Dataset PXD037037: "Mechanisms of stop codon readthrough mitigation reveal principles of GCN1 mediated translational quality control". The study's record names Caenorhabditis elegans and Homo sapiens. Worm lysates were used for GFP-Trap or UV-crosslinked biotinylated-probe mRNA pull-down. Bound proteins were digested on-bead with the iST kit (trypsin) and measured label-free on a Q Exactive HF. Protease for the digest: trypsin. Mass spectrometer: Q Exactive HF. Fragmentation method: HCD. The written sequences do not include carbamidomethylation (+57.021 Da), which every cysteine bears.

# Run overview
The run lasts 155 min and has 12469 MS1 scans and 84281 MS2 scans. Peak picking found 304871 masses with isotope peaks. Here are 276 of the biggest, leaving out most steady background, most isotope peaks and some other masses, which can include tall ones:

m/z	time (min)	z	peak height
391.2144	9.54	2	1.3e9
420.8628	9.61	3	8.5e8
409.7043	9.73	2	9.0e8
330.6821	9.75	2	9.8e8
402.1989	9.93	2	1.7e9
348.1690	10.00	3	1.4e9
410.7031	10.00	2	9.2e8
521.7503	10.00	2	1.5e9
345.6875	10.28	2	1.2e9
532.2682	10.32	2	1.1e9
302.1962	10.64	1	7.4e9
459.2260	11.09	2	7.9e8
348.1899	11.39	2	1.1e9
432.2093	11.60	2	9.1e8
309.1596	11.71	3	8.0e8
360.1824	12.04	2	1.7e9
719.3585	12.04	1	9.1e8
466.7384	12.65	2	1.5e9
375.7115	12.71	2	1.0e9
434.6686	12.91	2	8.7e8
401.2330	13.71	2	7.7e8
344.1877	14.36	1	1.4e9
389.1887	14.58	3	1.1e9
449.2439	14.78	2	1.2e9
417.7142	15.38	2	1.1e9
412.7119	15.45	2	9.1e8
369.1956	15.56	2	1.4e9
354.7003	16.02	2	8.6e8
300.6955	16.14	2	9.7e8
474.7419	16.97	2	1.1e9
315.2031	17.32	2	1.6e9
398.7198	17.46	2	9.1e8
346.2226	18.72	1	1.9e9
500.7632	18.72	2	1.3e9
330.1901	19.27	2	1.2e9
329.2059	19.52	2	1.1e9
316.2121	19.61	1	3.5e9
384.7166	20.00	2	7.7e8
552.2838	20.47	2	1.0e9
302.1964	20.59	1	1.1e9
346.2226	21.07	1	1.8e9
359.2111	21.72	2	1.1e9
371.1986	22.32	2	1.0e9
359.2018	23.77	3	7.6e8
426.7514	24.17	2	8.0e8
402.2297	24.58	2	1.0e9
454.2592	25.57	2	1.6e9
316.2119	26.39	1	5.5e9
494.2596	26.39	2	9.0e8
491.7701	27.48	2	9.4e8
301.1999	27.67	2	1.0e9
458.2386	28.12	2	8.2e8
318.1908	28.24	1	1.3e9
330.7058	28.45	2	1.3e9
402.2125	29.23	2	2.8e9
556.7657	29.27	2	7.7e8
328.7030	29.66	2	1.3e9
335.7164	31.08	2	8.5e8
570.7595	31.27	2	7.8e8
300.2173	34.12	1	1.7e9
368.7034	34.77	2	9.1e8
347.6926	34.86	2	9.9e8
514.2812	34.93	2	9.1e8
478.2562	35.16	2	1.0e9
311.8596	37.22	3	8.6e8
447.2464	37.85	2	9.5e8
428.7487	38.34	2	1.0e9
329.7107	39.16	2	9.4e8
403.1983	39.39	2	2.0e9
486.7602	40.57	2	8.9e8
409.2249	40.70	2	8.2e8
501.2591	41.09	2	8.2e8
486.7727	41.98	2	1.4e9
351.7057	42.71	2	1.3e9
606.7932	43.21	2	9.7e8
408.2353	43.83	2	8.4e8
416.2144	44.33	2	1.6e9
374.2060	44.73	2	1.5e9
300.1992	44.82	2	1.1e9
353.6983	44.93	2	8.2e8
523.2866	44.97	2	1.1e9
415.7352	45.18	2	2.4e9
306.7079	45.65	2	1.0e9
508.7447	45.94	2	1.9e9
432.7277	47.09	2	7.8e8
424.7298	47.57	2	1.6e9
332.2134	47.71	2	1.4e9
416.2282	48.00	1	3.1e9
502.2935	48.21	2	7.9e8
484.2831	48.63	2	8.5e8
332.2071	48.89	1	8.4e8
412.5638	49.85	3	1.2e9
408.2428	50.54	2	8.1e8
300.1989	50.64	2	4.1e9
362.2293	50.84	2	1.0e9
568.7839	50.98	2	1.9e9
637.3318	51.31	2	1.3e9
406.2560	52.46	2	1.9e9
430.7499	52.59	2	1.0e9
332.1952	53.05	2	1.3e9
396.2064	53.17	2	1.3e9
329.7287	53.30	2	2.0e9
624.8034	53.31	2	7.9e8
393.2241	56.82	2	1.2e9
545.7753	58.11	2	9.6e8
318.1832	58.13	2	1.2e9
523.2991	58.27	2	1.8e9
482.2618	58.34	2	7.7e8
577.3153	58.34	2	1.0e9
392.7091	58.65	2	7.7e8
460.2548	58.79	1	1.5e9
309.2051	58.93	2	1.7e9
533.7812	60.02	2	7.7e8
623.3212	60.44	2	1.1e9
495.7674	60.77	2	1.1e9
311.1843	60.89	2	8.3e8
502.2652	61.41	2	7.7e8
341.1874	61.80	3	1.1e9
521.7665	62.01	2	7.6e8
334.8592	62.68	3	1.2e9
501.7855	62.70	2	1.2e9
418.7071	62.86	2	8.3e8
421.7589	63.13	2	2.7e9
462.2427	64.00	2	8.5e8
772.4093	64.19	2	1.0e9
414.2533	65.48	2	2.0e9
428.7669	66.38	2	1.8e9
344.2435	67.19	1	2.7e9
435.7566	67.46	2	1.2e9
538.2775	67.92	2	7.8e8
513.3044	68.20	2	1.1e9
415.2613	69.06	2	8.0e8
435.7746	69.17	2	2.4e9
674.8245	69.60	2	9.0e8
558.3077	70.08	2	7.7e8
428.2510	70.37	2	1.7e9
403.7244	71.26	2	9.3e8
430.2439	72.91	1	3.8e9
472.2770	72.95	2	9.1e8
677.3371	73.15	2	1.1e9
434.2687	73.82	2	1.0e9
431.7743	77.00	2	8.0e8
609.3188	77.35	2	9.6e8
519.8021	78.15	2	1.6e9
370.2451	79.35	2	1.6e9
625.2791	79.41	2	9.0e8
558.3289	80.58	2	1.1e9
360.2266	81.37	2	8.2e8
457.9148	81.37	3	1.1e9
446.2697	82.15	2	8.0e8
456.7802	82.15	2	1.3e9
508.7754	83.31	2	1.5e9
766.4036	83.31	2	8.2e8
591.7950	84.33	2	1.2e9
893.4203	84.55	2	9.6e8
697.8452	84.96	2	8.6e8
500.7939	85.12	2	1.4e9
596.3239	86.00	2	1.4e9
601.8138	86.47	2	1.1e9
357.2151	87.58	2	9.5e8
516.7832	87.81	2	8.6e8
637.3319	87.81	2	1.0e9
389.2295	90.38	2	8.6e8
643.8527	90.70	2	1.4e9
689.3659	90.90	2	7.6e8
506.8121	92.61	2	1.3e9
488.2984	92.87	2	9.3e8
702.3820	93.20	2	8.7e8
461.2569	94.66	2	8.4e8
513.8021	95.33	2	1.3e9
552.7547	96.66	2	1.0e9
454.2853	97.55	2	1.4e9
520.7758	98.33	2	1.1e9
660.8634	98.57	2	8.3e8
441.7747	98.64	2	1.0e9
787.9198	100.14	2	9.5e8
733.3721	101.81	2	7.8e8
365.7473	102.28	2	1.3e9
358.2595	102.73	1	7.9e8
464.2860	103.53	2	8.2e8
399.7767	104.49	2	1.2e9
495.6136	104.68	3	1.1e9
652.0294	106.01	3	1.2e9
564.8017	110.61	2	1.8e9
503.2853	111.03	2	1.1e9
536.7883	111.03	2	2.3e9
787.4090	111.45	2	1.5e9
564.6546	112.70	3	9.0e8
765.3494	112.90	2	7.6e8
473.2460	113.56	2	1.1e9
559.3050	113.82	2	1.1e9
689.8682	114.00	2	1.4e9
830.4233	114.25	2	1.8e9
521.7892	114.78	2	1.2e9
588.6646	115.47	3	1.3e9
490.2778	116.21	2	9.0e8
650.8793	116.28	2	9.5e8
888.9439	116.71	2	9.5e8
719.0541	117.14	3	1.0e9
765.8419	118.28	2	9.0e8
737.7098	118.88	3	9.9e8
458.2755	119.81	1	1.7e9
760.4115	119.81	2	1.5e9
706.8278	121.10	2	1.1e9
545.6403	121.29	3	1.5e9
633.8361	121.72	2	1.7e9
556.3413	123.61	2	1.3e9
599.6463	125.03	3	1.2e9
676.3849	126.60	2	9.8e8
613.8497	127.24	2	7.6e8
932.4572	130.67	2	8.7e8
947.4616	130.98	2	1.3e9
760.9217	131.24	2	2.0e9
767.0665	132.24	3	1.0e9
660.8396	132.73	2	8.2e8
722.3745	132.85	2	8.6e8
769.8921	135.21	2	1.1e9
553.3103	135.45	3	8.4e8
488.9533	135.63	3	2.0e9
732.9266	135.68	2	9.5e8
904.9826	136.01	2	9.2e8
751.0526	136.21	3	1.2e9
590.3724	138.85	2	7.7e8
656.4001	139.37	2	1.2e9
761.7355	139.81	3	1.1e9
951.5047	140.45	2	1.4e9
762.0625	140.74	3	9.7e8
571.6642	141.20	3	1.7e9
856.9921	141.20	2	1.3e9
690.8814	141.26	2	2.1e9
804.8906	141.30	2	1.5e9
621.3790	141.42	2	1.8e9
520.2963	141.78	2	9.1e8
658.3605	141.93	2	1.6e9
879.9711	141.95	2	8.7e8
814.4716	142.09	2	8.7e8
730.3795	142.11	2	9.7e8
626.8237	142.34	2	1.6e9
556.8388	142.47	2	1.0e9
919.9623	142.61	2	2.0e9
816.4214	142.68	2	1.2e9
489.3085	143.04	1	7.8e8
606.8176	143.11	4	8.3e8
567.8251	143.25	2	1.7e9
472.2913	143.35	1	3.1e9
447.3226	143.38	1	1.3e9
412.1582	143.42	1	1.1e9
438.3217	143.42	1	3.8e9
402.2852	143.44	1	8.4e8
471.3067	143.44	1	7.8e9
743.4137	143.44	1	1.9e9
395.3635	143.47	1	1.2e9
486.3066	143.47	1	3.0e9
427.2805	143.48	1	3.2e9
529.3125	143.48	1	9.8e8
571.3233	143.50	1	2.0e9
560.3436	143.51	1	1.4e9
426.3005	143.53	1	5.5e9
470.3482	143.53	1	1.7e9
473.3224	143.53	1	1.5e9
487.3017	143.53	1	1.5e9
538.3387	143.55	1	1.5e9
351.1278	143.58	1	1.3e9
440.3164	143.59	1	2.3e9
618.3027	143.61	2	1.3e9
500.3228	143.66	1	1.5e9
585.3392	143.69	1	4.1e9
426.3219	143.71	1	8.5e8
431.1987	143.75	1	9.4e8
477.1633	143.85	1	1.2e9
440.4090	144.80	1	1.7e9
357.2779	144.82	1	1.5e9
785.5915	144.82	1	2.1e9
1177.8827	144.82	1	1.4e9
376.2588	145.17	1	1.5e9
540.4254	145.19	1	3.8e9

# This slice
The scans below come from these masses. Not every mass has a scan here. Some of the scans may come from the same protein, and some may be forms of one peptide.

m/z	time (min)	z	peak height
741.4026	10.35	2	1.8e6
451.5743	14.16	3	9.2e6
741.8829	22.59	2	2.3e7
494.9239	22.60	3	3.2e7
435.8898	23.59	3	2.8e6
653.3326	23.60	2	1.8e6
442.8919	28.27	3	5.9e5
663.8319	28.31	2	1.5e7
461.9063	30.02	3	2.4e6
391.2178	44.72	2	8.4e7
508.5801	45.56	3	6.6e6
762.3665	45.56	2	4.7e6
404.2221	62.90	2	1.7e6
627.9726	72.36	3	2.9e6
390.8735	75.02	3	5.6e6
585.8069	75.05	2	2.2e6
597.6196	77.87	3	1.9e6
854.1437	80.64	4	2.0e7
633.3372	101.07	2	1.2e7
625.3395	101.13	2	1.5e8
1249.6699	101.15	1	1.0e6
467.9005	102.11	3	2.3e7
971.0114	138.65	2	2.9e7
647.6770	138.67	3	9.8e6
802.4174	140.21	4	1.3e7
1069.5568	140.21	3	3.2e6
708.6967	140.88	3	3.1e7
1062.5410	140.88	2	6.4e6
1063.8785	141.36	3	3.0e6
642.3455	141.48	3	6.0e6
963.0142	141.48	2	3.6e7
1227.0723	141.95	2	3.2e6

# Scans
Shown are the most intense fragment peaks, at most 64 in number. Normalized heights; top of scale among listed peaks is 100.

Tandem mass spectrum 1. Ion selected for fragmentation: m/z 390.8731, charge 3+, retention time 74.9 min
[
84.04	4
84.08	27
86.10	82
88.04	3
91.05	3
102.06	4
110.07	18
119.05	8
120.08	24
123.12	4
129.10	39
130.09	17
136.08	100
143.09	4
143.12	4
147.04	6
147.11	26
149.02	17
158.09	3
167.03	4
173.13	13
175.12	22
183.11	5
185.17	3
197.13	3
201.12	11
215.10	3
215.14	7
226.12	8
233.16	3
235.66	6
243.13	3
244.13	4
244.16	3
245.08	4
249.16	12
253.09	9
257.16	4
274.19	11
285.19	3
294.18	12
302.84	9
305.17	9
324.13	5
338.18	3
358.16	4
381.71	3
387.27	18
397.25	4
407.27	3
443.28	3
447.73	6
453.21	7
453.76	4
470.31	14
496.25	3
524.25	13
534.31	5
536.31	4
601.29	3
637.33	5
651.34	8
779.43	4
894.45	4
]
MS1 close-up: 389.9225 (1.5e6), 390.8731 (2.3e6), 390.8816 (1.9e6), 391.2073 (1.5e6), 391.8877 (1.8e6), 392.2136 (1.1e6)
Putative IDs:
  YLDKDELFK [secure]
Peak labels: y1 +K = 147.11, y2 +F = 294.18, y3 +L = 407.27, y4 +E = 536.31, y5 +D = 651.34, y6 +K = 779.43, y7 +D = 894.45, y7++ = 447.73, y1-H2O = 129.10, y1-NH3 = 130.09, y6-NH3++ = 381.71, a2 = 249.16, internal EL-CO = 215.14, internal EL = 243.13, internal DK = 244.13, internal DE = 245.08, internal DEL = 358.16, immonium E-H2O = 84.04, immonium K-NH3 = 84.08, immonium L/I = 86.10, immonium D = 88.04, immonium E = 102.06, immonium F = 120.08, immonium Y = 136.08

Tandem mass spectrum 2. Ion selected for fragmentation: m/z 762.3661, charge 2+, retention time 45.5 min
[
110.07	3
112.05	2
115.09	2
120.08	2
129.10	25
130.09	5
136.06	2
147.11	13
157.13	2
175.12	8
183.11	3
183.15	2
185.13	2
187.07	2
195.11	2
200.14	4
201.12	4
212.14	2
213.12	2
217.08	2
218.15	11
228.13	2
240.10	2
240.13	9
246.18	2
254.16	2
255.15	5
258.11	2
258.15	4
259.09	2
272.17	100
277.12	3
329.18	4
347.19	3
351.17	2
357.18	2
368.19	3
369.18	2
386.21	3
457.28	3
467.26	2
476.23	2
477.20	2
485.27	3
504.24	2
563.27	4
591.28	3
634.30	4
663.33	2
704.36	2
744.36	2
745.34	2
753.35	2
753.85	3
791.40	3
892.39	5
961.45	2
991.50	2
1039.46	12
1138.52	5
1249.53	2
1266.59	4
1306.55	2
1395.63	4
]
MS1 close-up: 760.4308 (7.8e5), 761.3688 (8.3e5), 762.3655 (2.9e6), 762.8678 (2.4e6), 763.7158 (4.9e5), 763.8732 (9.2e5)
Putative IDs:
  KEQVFEEASEEAK [secure]
Peak labels: y1 +K = 147.11, y2 +A = 218.15, y3 +E = 347.19, y4 +E = 476.23, y5 +S = 563.27, y6 +A = 634.30, y8 +EE = 892.39, y9 +F = 1039.46, y10 +V = 1138.52, y11 +Q = 1266.59, y12 +E = 1395.63, b2 +KE = 258.15, b3 +Q = 386.21, b4 +V = 485.27, y1-H2O = 129.10, y1-NH3 = 130.09, y2-H2O = 200.14, y2-NH3 = 201.12, y3-H2O = 329.18, y7-H2O = 745.34, b2-H2O = 240.13, b3-H2O = 368.19, b3-NH3 = 369.18, b4-H2O = 467.26, b6-NH3 = 744.36, a4 = 457.28, prec-NH3++ = 753.85, internal EQV = 357.18, internal FEEA = 477.20, internal EQVF = 504.24, immonium F = 120.08

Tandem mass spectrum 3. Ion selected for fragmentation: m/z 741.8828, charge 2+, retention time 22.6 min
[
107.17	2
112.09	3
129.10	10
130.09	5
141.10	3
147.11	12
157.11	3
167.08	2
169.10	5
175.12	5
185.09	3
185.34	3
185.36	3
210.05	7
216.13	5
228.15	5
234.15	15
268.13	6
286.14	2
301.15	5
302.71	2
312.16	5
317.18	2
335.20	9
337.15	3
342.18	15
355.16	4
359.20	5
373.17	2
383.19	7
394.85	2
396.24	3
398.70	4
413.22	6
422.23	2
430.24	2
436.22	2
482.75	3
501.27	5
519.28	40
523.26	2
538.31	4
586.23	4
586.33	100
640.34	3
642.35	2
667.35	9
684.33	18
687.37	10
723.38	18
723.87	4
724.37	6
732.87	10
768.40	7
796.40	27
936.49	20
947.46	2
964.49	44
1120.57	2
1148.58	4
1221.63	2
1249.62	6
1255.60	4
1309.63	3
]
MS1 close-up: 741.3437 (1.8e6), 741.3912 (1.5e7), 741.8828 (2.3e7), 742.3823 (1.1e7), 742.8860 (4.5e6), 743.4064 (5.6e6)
Putative IDs:
  RAPAAAEEPAPSTSK [secure]
Peak labels: y1 +K = 147.11, y2 +S = 234.15, y3 +T = 335.20, y4 +S = 422.23, y5 +P = 519.28, y7 +PA = 687.37, b2 +RA = 228.15, b4 +PA = 396.24, b6 +AA = 538.31, b7 +E = 667.35, b8 +E = 796.40, b8++ = 398.70, b10 +PA = 964.49, b10++ = 482.75, b12 +PS = 1148.58, b13 +T = 1249.62, y1-H2O = 129.10, y1-NH3 = 130.09, y2-H2O = 216.13, y3-H2O = 317.18, y5-H2O = 501.27, y14-NH3 = 1309.63, b10-NH3 = 947.46, a8 = 768.40, a10 = 936.49, a12 = 1120.57, prec-H2O++ = 732.87, internal AP-CO = 141.10, internal PS-H2O = 167.08, internal AP = 169.10, internal PS = 185.09, internal PST-H2O = 268.13, internal PST = 286.14, internal PSTS = 373.17, immonium R-NH3 = 112.09

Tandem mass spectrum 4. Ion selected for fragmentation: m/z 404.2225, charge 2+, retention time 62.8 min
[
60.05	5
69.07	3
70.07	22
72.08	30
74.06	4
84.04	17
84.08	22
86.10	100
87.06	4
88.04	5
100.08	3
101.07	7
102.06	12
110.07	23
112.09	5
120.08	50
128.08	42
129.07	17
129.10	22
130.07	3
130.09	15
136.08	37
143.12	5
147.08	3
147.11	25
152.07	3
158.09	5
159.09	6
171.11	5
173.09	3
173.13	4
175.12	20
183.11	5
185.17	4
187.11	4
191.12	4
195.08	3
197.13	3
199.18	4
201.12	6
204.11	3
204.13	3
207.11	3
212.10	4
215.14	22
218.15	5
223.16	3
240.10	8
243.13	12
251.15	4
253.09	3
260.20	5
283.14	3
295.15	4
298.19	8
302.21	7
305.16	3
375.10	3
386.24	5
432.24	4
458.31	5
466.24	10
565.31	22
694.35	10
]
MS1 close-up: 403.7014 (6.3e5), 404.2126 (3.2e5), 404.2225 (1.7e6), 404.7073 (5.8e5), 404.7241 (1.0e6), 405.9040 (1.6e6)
Putative IDs:
  IEVGSFR [uncertain]
Peak labels: y1 +R = 175.12, y4 +GSF = 466.24, y5 +V = 565.31, y6 +E = 694.35, b2 +IE = 243.13, y1-NH3 = 158.09, y2-NH3 = 305.16, a2 = 215.14, immonium S = 60.05, immonium V = 72.08, immonium E-H2O = 84.04, immonium L/I = 86.10, immonium E = 102.06, immonium R-NH3 = 112.09, immonium F = 120.08

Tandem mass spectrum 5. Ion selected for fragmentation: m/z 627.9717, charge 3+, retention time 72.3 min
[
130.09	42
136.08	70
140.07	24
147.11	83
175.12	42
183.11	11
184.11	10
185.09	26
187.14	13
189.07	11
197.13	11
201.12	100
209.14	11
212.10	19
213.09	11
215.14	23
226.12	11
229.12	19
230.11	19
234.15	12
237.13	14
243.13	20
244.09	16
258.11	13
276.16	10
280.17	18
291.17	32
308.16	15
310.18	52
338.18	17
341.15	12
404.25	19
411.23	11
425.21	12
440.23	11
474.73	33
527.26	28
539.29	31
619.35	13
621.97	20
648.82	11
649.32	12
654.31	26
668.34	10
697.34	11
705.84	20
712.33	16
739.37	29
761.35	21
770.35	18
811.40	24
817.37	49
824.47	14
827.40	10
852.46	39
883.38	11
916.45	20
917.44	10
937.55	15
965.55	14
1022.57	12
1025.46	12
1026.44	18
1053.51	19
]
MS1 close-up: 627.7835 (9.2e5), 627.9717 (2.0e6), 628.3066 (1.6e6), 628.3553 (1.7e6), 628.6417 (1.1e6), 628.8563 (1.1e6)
Putative IDs: unknown

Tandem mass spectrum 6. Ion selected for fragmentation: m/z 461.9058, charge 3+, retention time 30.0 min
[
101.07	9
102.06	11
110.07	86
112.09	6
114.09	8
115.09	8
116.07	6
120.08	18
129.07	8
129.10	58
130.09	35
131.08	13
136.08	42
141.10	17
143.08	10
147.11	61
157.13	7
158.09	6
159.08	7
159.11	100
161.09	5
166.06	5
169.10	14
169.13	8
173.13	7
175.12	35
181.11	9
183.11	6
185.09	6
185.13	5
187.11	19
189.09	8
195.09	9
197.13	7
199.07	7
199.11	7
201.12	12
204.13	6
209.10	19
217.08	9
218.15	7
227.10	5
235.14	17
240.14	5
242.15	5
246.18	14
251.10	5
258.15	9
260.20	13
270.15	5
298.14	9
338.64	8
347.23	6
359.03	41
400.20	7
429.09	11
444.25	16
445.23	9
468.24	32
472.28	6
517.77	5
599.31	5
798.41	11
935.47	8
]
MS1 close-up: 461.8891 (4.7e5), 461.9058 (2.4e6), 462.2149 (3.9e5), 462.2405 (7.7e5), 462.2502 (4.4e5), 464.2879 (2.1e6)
Putative IDs:
  SVYVHNDATHLK [secure]
Peak labels: y1 +K = 147.11, y2 +L = 260.20, y7 = 798.41, y8 +H = 935.47, y8++ = 468.24, y9++ +V = 517.77, y10++ +Y = 599.31, b2 +SV = 187.11, y1-H2O = 129.10, y1-NH3 = 130.09, b2-H2O = 169.10, a2 = 159.11, internal YVH = 400.20, immonium H = 110.07, immonium Y = 136.08

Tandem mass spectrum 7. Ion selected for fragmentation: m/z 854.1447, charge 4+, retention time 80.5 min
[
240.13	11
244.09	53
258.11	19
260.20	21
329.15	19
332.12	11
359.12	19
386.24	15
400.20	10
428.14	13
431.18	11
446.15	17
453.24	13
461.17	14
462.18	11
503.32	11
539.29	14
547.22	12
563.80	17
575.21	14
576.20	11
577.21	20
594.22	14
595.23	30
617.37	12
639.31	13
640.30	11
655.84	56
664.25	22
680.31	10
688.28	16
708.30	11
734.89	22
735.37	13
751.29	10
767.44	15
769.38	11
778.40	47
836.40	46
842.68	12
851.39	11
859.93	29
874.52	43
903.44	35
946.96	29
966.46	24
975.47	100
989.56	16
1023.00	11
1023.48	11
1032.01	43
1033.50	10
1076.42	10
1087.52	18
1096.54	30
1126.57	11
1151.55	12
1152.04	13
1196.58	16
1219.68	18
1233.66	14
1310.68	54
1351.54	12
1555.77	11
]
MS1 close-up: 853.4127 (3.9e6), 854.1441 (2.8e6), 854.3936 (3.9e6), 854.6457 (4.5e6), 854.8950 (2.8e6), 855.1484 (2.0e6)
Putative IDs:
  NEDSFASSGQAQELGSSYSGTPSHDGTVNSLRK [secure]
Peak labels: y4 = 503.32, y5 +N = 617.37, y8 +GTV = 874.52, y10++ +HD = 563.80, y12 +PS = 1310.68, y12++ = 655.84, y14++ +GT = 734.89, y15 +S = 1555.77, y15++ = 778.40, y16++ +Y = 859.93, y17++ +S = 903.44, y18++ +S = 946.96, y19++ +G = 975.47, y20++ +L = 1032.01, y21++ +E = 1096.54, b2 +NE = 244.09, b3 +D = 359.12, b4 +S = 446.15, b6 +FA = 664.25, b7 +S = 751.29, b13 = 1351.54, y15-H2O++ = 769.38, y19-H2O++ = 966.46, y20-H2O++ = 1023.00, y21-H2O++ = 1087.52, y22-H2O++ = 1151.55, y22-NH3++ = 1152.04, b4-H2O = 428.14, b5-H2O = 575.21, b11-H2O = 1076.42, internal QE = 258.11

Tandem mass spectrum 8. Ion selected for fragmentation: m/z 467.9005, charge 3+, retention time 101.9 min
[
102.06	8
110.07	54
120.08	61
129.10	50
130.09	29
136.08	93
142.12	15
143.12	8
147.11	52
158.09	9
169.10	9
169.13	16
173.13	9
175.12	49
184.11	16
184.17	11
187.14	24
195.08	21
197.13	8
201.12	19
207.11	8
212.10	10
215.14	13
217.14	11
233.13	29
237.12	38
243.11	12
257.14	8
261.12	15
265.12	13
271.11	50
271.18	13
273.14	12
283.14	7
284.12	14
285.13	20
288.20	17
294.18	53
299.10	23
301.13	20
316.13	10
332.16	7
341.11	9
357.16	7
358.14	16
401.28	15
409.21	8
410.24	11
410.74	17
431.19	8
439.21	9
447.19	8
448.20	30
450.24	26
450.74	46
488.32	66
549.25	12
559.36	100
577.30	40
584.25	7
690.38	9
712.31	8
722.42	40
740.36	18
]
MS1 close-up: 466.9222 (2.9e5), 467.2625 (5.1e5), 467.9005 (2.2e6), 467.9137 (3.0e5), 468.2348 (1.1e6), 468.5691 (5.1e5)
Putative IDs:
  ITYFHYPADFK [secure]
Peak labels: y1 +K = 147.11, y2 +F = 294.18, y3 +D = 409.21, y5 +PA = 577.30, y6 +Y = 740.36, y7++ +H = 439.21, b2 +IT = 215.14, y1-H2O = 129.10, y1-NH3 = 130.09, b2-H2O = 197.13, a2 = 187.14, internal PAD = 284.12, internal YPA = 332.16, internal PADF = 431.19, internal YPAD = 447.19, internal YFH = 448.20, internal TYFH = 549.25, immonium H = 110.07, immonium F = 120.08, immonium Y = 136.08

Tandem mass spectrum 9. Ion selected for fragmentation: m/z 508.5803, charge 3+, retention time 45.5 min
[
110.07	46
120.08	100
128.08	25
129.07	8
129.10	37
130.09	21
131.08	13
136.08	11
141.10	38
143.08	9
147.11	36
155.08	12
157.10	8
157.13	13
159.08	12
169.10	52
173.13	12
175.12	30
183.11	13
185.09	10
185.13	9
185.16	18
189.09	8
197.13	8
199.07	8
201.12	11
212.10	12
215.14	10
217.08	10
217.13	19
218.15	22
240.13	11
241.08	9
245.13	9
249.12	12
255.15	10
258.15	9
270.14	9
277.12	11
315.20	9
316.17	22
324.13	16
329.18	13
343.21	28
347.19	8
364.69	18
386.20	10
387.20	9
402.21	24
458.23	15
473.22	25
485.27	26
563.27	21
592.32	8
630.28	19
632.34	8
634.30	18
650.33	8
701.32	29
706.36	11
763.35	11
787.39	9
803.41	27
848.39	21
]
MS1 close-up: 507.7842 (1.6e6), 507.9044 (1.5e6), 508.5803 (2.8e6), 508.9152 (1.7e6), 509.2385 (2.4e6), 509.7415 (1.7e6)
Same neutral mass as scan 2, at another charge and at about the same time. Shared peaks include that scan's b2, b3, b4, y1, y2, y3, y5 and y6.
Putative IDs:
  KEQVFEEASEEAK [secure]
Peak labels: y1 +K = 147.11, y2 +A = 218.15, y3 +E = 347.19, y5 +SE = 563.27, y6 +A = 634.30, y7 +E = 763.35, b2 +KE = 258.15, b3 +Q = 386.20, b4 +V = 485.27, b5 +F = 632.34, y1-H2O = 129.10, y1-NH3 = 130.09, y2-NH3 = 201.12, y3-H2O = 329.18, b2-H2O = 240.13, b3-NH3++ = 185.09, immonium F = 120.08

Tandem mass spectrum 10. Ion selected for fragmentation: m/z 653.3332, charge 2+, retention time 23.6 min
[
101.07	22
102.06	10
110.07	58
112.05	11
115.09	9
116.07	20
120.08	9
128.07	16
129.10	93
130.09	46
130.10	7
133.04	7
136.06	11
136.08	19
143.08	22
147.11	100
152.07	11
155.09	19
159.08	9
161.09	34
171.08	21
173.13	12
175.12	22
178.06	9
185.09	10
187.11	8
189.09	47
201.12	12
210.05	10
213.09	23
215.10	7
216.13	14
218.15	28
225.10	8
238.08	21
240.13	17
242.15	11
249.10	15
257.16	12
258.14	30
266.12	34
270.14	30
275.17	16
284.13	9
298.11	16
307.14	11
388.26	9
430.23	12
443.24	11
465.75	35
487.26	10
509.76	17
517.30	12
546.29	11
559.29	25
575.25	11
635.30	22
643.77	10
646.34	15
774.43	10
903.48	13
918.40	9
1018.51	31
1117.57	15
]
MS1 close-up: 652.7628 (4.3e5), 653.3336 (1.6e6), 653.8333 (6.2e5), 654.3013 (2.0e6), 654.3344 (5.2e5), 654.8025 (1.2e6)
Putative IDs:
  STVDEKEELQK [secure]
Peak labels: y1 +K = 147.11, y2 +Q = 275.17, y3 +L = 388.26, y4 +E = 517.30, y5 +E = 646.34, y6 +K = 774.43, y7 +E = 903.48, y8 +D = 1018.51, y8++ = 509.76, y9 +V = 1117.57, y9++ = 559.29, b2 +ST = 189.09, b8 = 918.40, y1-H2O = 129.10, y1-NH3 = 130.09, y2-H2O = 257.16, y2-NH3 = 258.14, y7-H2O++ = 443.24, b2-H2O = 171.08, b3-H2O = 270.14, a2 = 161.09, immonium Q = 101.07, immonium E = 102.06

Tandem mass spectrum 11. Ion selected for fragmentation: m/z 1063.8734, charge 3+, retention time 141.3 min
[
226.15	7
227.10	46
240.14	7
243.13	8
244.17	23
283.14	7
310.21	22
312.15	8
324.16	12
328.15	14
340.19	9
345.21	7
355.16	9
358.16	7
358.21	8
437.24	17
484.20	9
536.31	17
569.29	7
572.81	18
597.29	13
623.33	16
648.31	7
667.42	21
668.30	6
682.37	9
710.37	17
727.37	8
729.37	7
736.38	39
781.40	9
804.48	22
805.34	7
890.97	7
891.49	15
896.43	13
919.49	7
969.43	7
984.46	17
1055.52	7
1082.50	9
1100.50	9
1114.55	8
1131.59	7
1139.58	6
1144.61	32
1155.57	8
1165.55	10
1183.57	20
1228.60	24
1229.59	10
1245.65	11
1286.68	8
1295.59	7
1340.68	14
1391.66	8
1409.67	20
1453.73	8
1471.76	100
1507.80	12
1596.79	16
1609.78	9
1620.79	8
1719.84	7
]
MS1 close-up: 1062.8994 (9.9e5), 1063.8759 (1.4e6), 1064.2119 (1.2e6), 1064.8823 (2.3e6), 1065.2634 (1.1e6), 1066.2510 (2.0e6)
Putative IDs:
  (pyro)-QKDELIADWTPEPLVPETPQDHPVLNPK [secure]
Peak labels: y2 +PK = 244.17, y3 +N = 358.21, y6 +PVL = 667.42, y7 +H = 804.48, y8 +D = 919.49, y10 +PQ = 1144.61, y10++ = 572.81, y11 +T = 1245.65, y11++ = 623.33, y13 +PE = 1471.76, y13++ = 736.38, y16++ +PLV = 890.97, b2 +(pyro)-QK = 240.14, b3 +D = 355.16, b4 +E = 484.20, b5 +L = 597.29, b6 +I = 710.37, b7 +A = 781.40, b8 +D = 896.43, b9 +W = 1082.50, b10 +T = 1183.57, b12 +PE = 1409.67, y2-H2O = 226.15, y13-H2O = 1453.73, y13-H2O++ = 727.37, b10-H2O = 1165.55, b12-H2O = 1391.66, a5 = 569.29, a10 = 1155.57, internal PE = 227.10, internal EL = 243.13, internal PLV = 310.21, internal PEP = 324.16, internal TPE = 328.15, internal EPL = 340.19, internal DEL = 358.16, internal PEPL = 437.24, internal PEPLV = 536.31

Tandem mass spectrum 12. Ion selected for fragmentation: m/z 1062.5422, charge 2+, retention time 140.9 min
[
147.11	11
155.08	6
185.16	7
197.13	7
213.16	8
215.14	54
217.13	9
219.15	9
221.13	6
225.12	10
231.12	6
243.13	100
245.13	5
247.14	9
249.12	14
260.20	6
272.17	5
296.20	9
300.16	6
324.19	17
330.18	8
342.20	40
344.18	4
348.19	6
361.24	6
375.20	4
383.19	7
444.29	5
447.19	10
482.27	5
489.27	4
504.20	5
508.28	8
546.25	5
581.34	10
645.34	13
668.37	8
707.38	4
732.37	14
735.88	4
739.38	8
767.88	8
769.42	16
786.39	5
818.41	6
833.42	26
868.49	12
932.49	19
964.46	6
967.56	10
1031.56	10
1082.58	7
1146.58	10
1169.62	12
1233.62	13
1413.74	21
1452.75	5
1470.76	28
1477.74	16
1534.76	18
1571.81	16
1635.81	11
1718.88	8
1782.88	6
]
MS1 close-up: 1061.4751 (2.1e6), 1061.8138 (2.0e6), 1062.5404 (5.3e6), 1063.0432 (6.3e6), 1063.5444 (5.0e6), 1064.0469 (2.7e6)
Putative IDs:
  ELVFTGPFSDVVTSHM(ox)TLK [secure]
Peak labels: y1 +K = 147.11, y2 +L = 260.20, y3 +T = 361.24, y4 +M(ox) = 508.28, y5 +H = 645.34, y6 +S = 732.37, y7 +T = 833.42, y8 +V = 932.49, y9 +V = 1031.56, y10 +D = 1146.58, y11 +S = 1233.62, y13 +PF = 1477.74, y13++ = 739.38, y14 +G = 1534.76, y14++ = 767.88, y15 +T = 1635.81, y15++ = 818.41, y16 +F = 1782.88, b2 +EL = 243.13, b3 +V = 342.20, b4 +F = 489.27, y5-CH4SO = 581.34, y6-CH4SO = 668.37, y7-CH4SO = 769.42, y8-CH4SO = 868.49, y9-CH4SO = 967.56, y10-CH4SO = 1082.58, y11-CH4SO = 1169.62, y13-CH4SO = 1413.74, y13-CH4SO++ = 707.38, y14-CH4SO = 1470.76, y14-CH4SO++ = 735.88, y15-CH4SO = 1571.81, y16-CH4SO = 1718.88, b2-H2O = 225.12, b3-H2O = 324.19, a2 = 215.14, internal GP = 155.08, internal LV-CO = 185.16, internal LV = 213.16, internal PF-CO = 217.13, internal VF-CO = 219.15, internal FT-CO = 221.13, internal PF = 245.13, internal VF = 247.14, internal FT = 249.12, internal VFT-H2O = 330.18, internal VFT = 348.19, internal PFSD = 447.19, internal PFSDV = 546.25

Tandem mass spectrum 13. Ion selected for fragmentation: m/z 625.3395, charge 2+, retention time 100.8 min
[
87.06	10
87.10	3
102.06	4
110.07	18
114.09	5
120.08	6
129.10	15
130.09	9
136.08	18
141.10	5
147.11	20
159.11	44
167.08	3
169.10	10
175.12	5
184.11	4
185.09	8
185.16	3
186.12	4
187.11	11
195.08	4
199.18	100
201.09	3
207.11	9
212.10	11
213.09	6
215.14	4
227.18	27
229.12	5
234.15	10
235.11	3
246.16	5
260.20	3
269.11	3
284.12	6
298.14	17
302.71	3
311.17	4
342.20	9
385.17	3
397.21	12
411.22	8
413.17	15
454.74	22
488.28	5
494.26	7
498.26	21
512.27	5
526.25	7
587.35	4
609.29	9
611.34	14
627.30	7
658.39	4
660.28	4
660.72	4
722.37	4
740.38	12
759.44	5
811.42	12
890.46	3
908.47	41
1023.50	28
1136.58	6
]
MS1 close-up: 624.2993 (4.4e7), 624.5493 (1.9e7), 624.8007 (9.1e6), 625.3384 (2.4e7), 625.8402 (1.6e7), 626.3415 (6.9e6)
Putative IDs:
  IIDPAELTYSK [secure]
Peak labels: y1 +K = 147.11, y2 +S = 234.15, y3 +Y = 397.21, y4 +T = 498.26, y5 +L = 611.34, y6 +E = 740.38, y7 +A = 811.42, y8 +P = 908.47, y8++ = 454.74, y9 +D = 1023.50, y10 +I = 1136.58, b2 +II = 227.18, b3 +D = 342.20, y1-H2O = 129.10, y1-NH3 = 130.09, y6-H2O = 722.37, y8-H2O = 890.46, a2 = 199.18, internal PA-CO = 141.10, internal PA = 169.10, internal DP-CO = 185.09, internal AE = 201.09, internal DP = 213.09, internal LT = 215.14, internal ID = 229.12, internal DPA = 284.12, internal PAE = 298.14, internal PAEL = 411.22, internal DPAE = 413.17, immonium E = 102.06, immonium Y = 136.08

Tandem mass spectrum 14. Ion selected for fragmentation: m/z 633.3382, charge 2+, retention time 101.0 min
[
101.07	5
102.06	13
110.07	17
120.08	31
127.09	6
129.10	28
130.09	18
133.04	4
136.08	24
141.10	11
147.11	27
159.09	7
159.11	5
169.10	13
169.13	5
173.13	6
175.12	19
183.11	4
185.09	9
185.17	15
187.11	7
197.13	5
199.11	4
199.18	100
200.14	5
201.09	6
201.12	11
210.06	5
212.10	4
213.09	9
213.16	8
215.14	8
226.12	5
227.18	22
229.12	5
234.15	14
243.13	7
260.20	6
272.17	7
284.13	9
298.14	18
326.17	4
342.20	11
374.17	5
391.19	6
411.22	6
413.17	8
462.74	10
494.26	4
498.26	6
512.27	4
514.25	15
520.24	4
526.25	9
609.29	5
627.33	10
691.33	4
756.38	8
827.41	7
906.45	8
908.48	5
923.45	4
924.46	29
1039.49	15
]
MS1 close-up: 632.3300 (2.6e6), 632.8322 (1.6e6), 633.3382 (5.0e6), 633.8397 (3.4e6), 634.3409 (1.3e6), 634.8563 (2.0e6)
Putative IDs: unassigned

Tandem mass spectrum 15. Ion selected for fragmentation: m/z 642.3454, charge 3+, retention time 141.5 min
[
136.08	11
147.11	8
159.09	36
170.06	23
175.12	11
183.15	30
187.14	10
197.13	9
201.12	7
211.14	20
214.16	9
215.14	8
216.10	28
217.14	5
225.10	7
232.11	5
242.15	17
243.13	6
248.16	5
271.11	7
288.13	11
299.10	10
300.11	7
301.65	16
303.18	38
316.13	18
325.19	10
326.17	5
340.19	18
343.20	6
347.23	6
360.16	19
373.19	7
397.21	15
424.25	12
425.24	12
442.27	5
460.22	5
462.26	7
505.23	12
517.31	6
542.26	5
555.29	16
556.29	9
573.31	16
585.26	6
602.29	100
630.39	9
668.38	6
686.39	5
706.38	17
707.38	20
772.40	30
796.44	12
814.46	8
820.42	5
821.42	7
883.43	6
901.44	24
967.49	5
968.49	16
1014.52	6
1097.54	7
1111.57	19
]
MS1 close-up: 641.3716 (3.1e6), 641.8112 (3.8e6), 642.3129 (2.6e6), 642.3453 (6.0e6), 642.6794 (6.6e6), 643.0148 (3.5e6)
Putative IDs:
  QITVMLQPLEGIPSDAGR [secure]
Peak labels: y1 +R = 175.12, y3 +AG = 303.18, y5 +SD = 505.23, y6 +P = 602.29, y6++ = 301.65, y8 +GI = 772.40, y9 +E = 901.44, y10 +L = 1014.52, y11 +P = 1111.57, b2 +QI = 242.15, b3 +T = 343.20, b4 +V = 442.27, b5 +M = 573.31, b6 +L = 686.39, y6-NH3 = 585.26, y9-H2O = 883.43, b3-H2O = 325.19, b3-NH3 = 326.17, b4-H2O = 424.25, b4-NH3 = 425.24, b5-H2O = 555.29, b6-H2O = 668.38, b7-H2O = 796.44, a2 = 214.16, internal PL-CO = 183.15, internal IT-CO = 187.14, internal IT-H2O = 197.13, internal TV = 201.12, internal PL = 211.14, internal IT = 215.14, internal LE = 243.13, internal PLE = 340.19, internal PLEG = 397.21
Looks chimeric with: WEFNPFDVTK, 2+, precursor 641.81. Ions: y1 = 147.11, y2 = 248.16, b2 = 316.13, y3 = 347.23, y4 = 462.26, y6 = 706.38, y7 = 820.42, y8 = 967.49

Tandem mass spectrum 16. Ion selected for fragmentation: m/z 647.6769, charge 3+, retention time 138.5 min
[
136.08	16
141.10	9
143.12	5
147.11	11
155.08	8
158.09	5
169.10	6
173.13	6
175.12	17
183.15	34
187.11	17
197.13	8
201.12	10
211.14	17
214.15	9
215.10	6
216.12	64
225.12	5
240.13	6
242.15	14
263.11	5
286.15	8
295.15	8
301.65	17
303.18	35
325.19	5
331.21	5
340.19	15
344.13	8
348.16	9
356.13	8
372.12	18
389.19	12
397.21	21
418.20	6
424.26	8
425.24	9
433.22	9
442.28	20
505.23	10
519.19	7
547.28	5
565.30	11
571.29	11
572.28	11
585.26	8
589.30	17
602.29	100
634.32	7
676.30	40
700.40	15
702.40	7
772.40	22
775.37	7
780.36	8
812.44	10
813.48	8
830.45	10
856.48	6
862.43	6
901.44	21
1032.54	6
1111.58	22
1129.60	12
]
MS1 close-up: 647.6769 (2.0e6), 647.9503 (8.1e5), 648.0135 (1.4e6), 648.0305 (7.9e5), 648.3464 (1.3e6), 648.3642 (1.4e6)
Relative to scan 15, this peptide measures about 15.99 Da heavier. Shared peaks include that scan's b2, y1, y3, y6, y6++, y8, y9 and y11. Shifted by that mass: that scan's b5 to 589.30.
Putative IDs:
  QITVM(ox)LQPLEGIPSDAGR [secure]
Peak labels: y1 +R = 175.12, y3 +AG = 303.18, y4 +D = 418.20, y6 +PS = 602.29, y6++ = 301.65, y8 +GI = 772.40, y9 +E = 901.44, y11 +PL = 1111.58, b2 +QI = 242.15, b5 +TVM(ox) = 589.30, b7 +LQ = 830.45, y1-NH3 = 158.09, y3-NH3 = 286.15, y6-NH3 = 585.26, y11-H2O++ = 547.28, b2-NH3 = 225.12, b3-H2O = 325.19, b4-H2O = 424.26, b4-NH3 = 425.24, b5-H2O = 571.29, b5-NH3 = 572.28, b7-H2O = 812.44, a2 = 214.15, internal TV-CO = 173.13, internal PL-CO = 183.15, internal TV = 201.12, internal PL = 211.14, internal PLE = 340.19, internal TVM(ox) = 348.16, internal M(ox)LQ = 389.19, internal PLEG = 397.21

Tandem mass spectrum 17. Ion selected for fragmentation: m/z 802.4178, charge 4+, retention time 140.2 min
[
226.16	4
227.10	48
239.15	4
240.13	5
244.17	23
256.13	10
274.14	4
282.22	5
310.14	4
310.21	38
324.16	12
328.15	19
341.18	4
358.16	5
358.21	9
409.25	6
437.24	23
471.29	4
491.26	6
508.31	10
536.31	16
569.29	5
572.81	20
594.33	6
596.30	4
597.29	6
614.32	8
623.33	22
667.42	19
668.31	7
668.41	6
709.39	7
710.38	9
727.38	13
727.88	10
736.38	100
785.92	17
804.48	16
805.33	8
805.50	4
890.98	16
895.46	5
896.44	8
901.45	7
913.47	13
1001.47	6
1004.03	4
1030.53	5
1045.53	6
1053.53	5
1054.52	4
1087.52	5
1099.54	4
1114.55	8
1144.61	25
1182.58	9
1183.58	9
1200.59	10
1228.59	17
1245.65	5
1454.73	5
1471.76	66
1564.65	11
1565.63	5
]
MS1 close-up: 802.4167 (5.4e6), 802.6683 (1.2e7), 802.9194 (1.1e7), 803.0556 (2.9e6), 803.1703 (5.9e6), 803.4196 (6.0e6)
Compared with scan 11, this peptide measures about 17.04 Da heavier. The peaks in common include that scan's y7, y10, y10++, y11, y11++, y13, y13++ and y16++. Shifted by that mass: scan 11's b5 to 614.32, b8 to 913.47, b9 to 1099.54, b10 to 1200.59.
Putative IDs:
  QKDELIADWTPEPLVPETPQDHPVLNPK [secure]
Peak labels: y2 +PK = 244.17, y3 +N = 358.21, y4 +L = 471.29, y6 +PV = 667.42, y7 +H = 804.48, y10 +PQD = 1144.61, y10++ = 572.81, y11 +T = 1245.65, y11++ = 623.33, y13 +PE = 1471.76, y13++ = 736.38, y13+++ = 491.26, y14++ +V = 785.92, y16++ +PL = 890.98, y16+++ = 594.33, y18++ +PE = 1004.03, b5 = 614.32, b8 +IAD = 913.47, b9 +W = 1099.54, b10 +T = 1200.59, y2-H2O = 226.16, y3-NH3 = 341.18, y9-NH3 = 1030.53, y13-NH3 = 1454.73, y13-H2O++ = 727.38, y13-NH3++ = 727.88, b2-H2O = 239.15, b2-NH3 = 240.13, b5-H2O = 596.30, b5-NH3 = 597.29, b6-H2O = 709.39, b6-NH3 = 710.38, b8-H2O = 895.46, b8-NH3 = 896.44, b10-H2O = 1182.58, b10-NH3 = 1183.58, internal PE = 227.10, internal TPE-H2O = 310.14, internal PLV = 310.21, internal PEP = 324.16, internal TPE = 328.15, internal DEL = 358.16, internal PEPL = 437.24, internal PEPLV = 536.31

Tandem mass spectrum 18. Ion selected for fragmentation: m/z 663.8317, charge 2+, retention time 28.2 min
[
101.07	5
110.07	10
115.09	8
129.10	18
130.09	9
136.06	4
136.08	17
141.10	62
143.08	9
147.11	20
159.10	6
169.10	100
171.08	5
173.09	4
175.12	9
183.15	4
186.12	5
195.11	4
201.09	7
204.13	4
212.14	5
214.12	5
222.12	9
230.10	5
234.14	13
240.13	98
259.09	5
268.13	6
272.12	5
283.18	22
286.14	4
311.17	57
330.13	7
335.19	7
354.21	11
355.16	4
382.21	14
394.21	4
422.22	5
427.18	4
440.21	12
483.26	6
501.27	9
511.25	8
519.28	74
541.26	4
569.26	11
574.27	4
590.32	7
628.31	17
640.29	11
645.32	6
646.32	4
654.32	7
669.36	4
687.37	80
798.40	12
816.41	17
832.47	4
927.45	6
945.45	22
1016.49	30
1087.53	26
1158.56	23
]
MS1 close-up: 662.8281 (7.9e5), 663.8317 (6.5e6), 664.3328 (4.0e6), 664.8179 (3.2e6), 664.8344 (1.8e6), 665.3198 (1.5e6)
Compared with scan 3, this peptide measures about 156.10 Da lighter. Recurring here: that scan's y1, y2, y3, y5 and y7. Shifted by that mass: that scan's b4 to 240.13 (b3 here), b6 to 382.21 (b5 here), b7 to 511.25 (b6 here), b8 to 640.29 (b7 here).
Putative IDs:
  APAAAEEPAPSTSK [secure]
Peak labels: y1 +K = 147.11, y2 +S = 234.14, y3 +T = 335.19, y5 +PS = 519.28, y6 +A = 590.32, y7 +P = 687.37, y8 +E = 816.41, y9 +E = 945.45, y10 +A = 1016.49, y11 +A = 1087.53, y12 +A = 1158.56, y13++ +P = 628.31, b2 +AP = 169.10, b3 +A = 240.13, b4 +A = 311.17, b5 +A = 382.21, b6 +E = 511.25, b7 +E = 640.29, y1-H2O = 129.10, y1-NH3 = 130.09, y5-H2O = 501.27, y7-H2O = 669.36, y8-H2O = 798.40, y9-H2O = 927.45, b3-H2O = 222.12, a2 = 141.10, a3 = 212.14, a4 = 283.18, a5 = 354.21, a6 = 483.26, internal AA-CO = 115.09, internal AA = 143.08, internal AE-CO = 173.09, internal AE = 201.09, internal AAA = 214.12, internal EE = 259.09, internal PST-H2O = 268.13, internal AAE = 272.12, internal PST = 286.14, internal AEE = 330.13, internal AEEP = 427.18, internal PAAAE = 440.21, internal PAPSTS = 541.26, internal PAAAEE = 569.26

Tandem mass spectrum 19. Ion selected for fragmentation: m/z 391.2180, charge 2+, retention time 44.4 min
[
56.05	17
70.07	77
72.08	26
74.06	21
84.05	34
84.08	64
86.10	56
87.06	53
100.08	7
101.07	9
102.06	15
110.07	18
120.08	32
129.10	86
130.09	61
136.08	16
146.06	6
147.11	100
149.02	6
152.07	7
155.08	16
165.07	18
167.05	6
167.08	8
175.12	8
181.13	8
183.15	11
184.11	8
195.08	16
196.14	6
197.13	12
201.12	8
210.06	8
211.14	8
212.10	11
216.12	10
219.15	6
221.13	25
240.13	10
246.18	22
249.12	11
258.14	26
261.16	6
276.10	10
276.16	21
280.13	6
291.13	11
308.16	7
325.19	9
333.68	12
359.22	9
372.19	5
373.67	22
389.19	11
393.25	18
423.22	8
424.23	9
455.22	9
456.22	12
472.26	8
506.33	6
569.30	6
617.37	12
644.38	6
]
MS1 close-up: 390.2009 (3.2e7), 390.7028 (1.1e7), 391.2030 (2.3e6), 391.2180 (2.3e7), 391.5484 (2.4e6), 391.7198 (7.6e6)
Putative IDs: unidentified

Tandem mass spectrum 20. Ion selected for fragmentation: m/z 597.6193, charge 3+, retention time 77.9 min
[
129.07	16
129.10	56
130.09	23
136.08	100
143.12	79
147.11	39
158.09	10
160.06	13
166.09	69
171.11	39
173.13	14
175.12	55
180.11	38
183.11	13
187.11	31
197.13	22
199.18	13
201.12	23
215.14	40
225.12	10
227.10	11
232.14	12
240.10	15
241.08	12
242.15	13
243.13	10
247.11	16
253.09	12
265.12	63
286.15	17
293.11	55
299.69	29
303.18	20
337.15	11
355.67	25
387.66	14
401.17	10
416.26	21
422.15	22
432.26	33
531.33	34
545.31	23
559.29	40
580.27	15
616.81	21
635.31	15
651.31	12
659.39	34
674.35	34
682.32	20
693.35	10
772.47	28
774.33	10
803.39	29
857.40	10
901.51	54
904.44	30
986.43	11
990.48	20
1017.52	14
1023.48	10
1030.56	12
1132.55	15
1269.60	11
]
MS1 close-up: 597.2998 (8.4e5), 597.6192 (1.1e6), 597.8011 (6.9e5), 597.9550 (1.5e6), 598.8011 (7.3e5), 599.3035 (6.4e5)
Putative IDs:
  VM(ox)FQHDLTEEEIQR [secure]
Peak labels: y1 +R = 175.12, y2 +Q = 303.18, y3 +I = 416.26, y4 +E = 545.31, y5 +E = 674.35, y6 +E = 803.39, y7 +T = 904.44, y8 +L = 1017.52, y9 +D = 1132.55, y10 +H = 1269.60, y10++ = 635.31, b2 +VM(ox) = 247.11, b6 = 774.33, b6++ = 387.66, y1-NH3 = 158.09, b2-CH4SO = 183.11

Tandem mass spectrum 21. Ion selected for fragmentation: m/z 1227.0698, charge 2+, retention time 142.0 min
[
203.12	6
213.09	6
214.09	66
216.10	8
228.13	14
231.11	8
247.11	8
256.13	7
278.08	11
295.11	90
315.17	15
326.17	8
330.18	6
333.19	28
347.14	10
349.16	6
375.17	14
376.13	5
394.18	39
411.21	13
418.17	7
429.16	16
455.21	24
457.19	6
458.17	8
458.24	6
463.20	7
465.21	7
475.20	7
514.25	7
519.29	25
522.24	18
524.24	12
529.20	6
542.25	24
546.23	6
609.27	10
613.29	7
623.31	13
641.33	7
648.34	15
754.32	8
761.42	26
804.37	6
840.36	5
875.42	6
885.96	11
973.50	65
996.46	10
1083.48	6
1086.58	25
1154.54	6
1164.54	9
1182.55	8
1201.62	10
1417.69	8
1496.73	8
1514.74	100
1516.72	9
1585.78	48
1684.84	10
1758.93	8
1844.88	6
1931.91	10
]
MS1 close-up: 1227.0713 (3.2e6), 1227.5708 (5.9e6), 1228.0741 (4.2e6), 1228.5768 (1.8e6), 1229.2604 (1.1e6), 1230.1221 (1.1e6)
Putative IDs:
  FM(ox)VQSCVAPSEDLPDLESVWK [secure]
Peak labels: y2 +WK = 333.19, y4 +SV = 519.29, y5 +E = 648.34, y6 +L = 761.42, y8 +PD = 973.50, y9 +L = 1086.58, y10 +D = 1201.62, y12 +SE = 1417.69, y13 +P = 1514.74, y14 +A = 1585.78, y15 +V = 1684.84, y16 +C = 1844.88, y17 +S = 1931.91, b2 +FM(ox) = 295.11, b3 +V = 394.18, b4 +Q = 522.24, b5 +S = 609.27, y13-H2O = 1496.73, b2-CH4SO = 231.11, b3-CH4SO = 330.18, b4-CH4SO = 458.24, b7-CH4SO = 804.37, internal PD = 213.09, internal QS = 216.10, internal VQ = 228.13, internal M(ox)V = 247.11, internal APS = 256.13, internal VQS = 315.17, internal DLP = 326.17, internal SCV = 347.14, internal M(ox)VQ = 375.17, internal QSC = 376.13, internal SCVA = 418.17, internal PSED = 429.16, internal EDLP = 455.21, internal VQSC = 475.20, internal PSEDL = 542.25

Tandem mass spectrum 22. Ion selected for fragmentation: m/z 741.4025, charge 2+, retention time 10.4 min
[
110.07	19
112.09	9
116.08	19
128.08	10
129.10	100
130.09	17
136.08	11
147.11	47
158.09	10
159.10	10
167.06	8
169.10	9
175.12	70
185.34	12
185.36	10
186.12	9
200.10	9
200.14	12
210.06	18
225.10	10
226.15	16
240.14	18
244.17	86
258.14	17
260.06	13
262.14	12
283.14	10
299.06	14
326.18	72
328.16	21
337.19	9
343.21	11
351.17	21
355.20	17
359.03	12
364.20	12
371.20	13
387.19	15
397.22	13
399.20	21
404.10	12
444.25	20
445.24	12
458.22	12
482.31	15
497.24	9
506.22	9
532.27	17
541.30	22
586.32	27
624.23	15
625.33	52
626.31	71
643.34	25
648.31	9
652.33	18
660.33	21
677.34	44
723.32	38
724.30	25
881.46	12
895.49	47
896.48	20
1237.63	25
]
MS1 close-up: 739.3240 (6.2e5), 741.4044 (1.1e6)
Putative IDs:
  KEEAKPEKPAEPK with an M+1 precursor [probable]
Peak labels: y1 +K = 147.11, y2 +P = 244.17, y4 +AE = 444.25, y5 +P = 541.30, y8 +PEK = 895.49, b2 +KE = 258.14, b3 +E = 387.19, b4 +A = 458.22, b5 +K = 586.32, b11 = 1237.63, y1-H2O = 129.10, y1-NH3 = 130.09, y2-H2O = 226.15, y3-H2O = 355.20, b2-H2O = 240.14, internal PEKPAE = 652.33

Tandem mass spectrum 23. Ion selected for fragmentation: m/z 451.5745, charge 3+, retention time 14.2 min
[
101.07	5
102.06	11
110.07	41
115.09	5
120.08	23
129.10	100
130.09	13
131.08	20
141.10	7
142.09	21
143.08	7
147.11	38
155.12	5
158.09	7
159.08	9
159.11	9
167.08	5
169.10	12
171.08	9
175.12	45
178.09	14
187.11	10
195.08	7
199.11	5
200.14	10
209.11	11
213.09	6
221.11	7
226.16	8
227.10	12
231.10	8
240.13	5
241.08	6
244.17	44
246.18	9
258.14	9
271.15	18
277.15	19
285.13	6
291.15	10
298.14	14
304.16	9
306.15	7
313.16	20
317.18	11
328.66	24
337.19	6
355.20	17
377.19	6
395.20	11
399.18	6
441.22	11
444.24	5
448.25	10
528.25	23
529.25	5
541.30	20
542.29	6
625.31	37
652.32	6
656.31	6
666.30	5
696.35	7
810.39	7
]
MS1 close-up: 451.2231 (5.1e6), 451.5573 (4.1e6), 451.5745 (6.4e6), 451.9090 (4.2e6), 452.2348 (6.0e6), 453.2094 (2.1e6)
Putative IDs:
  EEAKPEKPAEPK [secure]
Peak labels: y1 +K = 147.11, y2 +P = 244.17, y3++ +E = 187.11, y4 +A = 444.24, y5 +P = 541.30, y5++ = 271.15, y8++ +PEK = 448.25, y1-H2O = 129.10, y1-NH3 = 130.09, y2-H2O = 226.16, y3-H2O = 355.20, b2-H2O = 241.08, a1 = 102.06, a2 = 231.10, internal PAE = 298.14

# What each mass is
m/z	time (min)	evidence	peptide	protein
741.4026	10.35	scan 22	KEEAKPEKPAEPK with an M+1 precursor	wah-1
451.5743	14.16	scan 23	EEAKPEKPAEPK	wah-1
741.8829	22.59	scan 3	RAPAAAEEPAPSTSK	wah-1
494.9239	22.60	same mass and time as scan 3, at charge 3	RAPAAAEEPAPSTSK	wah-1
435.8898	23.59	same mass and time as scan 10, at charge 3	STVDEKEELQK	vpr-1
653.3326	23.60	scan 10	STVDEKEELQK	vpr-1
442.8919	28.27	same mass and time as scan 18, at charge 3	APAAAEEPAPSTSK	wah-1
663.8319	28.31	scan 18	APAAAEEPAPSTSK	wah-1
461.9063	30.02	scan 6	SVYVHNDATHLK	DUF3456 domain-containing protein (Q95QN1)
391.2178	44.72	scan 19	unassigned	-
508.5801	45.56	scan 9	KEQVFEEASEEAK	wah-1
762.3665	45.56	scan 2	KEQVFEEASEEAK	wah-1
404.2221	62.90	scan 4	IEVGSFR (uncertain)	DUF3456 domain-containing protein (Q95QN1), if the peptide is right
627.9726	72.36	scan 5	unassigned	-
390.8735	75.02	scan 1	YLDKDELFK	sptl-1
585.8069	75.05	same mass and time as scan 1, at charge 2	YLDKDELFK	sptl-1
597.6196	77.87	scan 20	VM(ox)FQHDLTEEEIQR	sptl-1
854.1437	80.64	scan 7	NEDSFASSGQAQELGSSYSGTPSHDGTVNSLRK	vpr-1
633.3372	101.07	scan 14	unassigned	-
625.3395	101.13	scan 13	IIDPAELTYSK	vpr-1
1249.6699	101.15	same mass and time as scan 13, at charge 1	IIDPAELTYSK	vpr-1
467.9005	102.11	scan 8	ITYFHYPADFK	wah-1
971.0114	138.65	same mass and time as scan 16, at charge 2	QITVM(ox)LQPLEGIPSDAGR	vpr-1
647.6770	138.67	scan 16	QITVM(ox)LQPLEGIPSDAGR	vpr-1
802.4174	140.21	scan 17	QKDELIADWTPEPLVPETPQDHPVLNPK	sptl-1
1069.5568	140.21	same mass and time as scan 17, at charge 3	QKDELIADWTPEPLVPETPQDHPVLNPK	sptl-1
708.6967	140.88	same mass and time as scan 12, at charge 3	ELVFTGPFSDVVTSHM(ox)TLK	vpr-1
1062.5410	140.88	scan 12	ELVFTGPFSDVVTSHM(ox)TLK	vpr-1
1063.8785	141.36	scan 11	(pyro)-QKDELIADWTPEPLVPETPQDHPVLNPK	sptl-1
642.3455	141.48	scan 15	QITVMLQPLEGIPSDAGR	vpr-1
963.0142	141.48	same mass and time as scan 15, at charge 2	QITVMLQPLEGIPSDAGR	vpr-1
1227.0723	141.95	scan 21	FM(ox)VQSCVAPSEDLPDLESVWK	vpr-1

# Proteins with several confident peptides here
- Scans 1, 11, 17 and 20: 3 peptides of Serine palmitoyltransferase 1 (sptl-1, P91079). These scans cover residues 44-71, 418-426 and 433-446 of its 458 residues.
- Scans 2, 3, 8, 9, 18, 22 and 23: 6 peptides of Pyr_redox_2 domain-containing protein (wah-1, Q9U229). These scans cover residues 136-148, 191-205, 374-386 and 389-399 of its 700 residues.
- Scans 7, 10, 12, 13, 15, 16 and 21: 6 peptides of Major sperm protein (vpr-1, O44782). These scans cover residues 15-33, 68-85, 88-119, 143-175 and 179-189 of its 245 residues.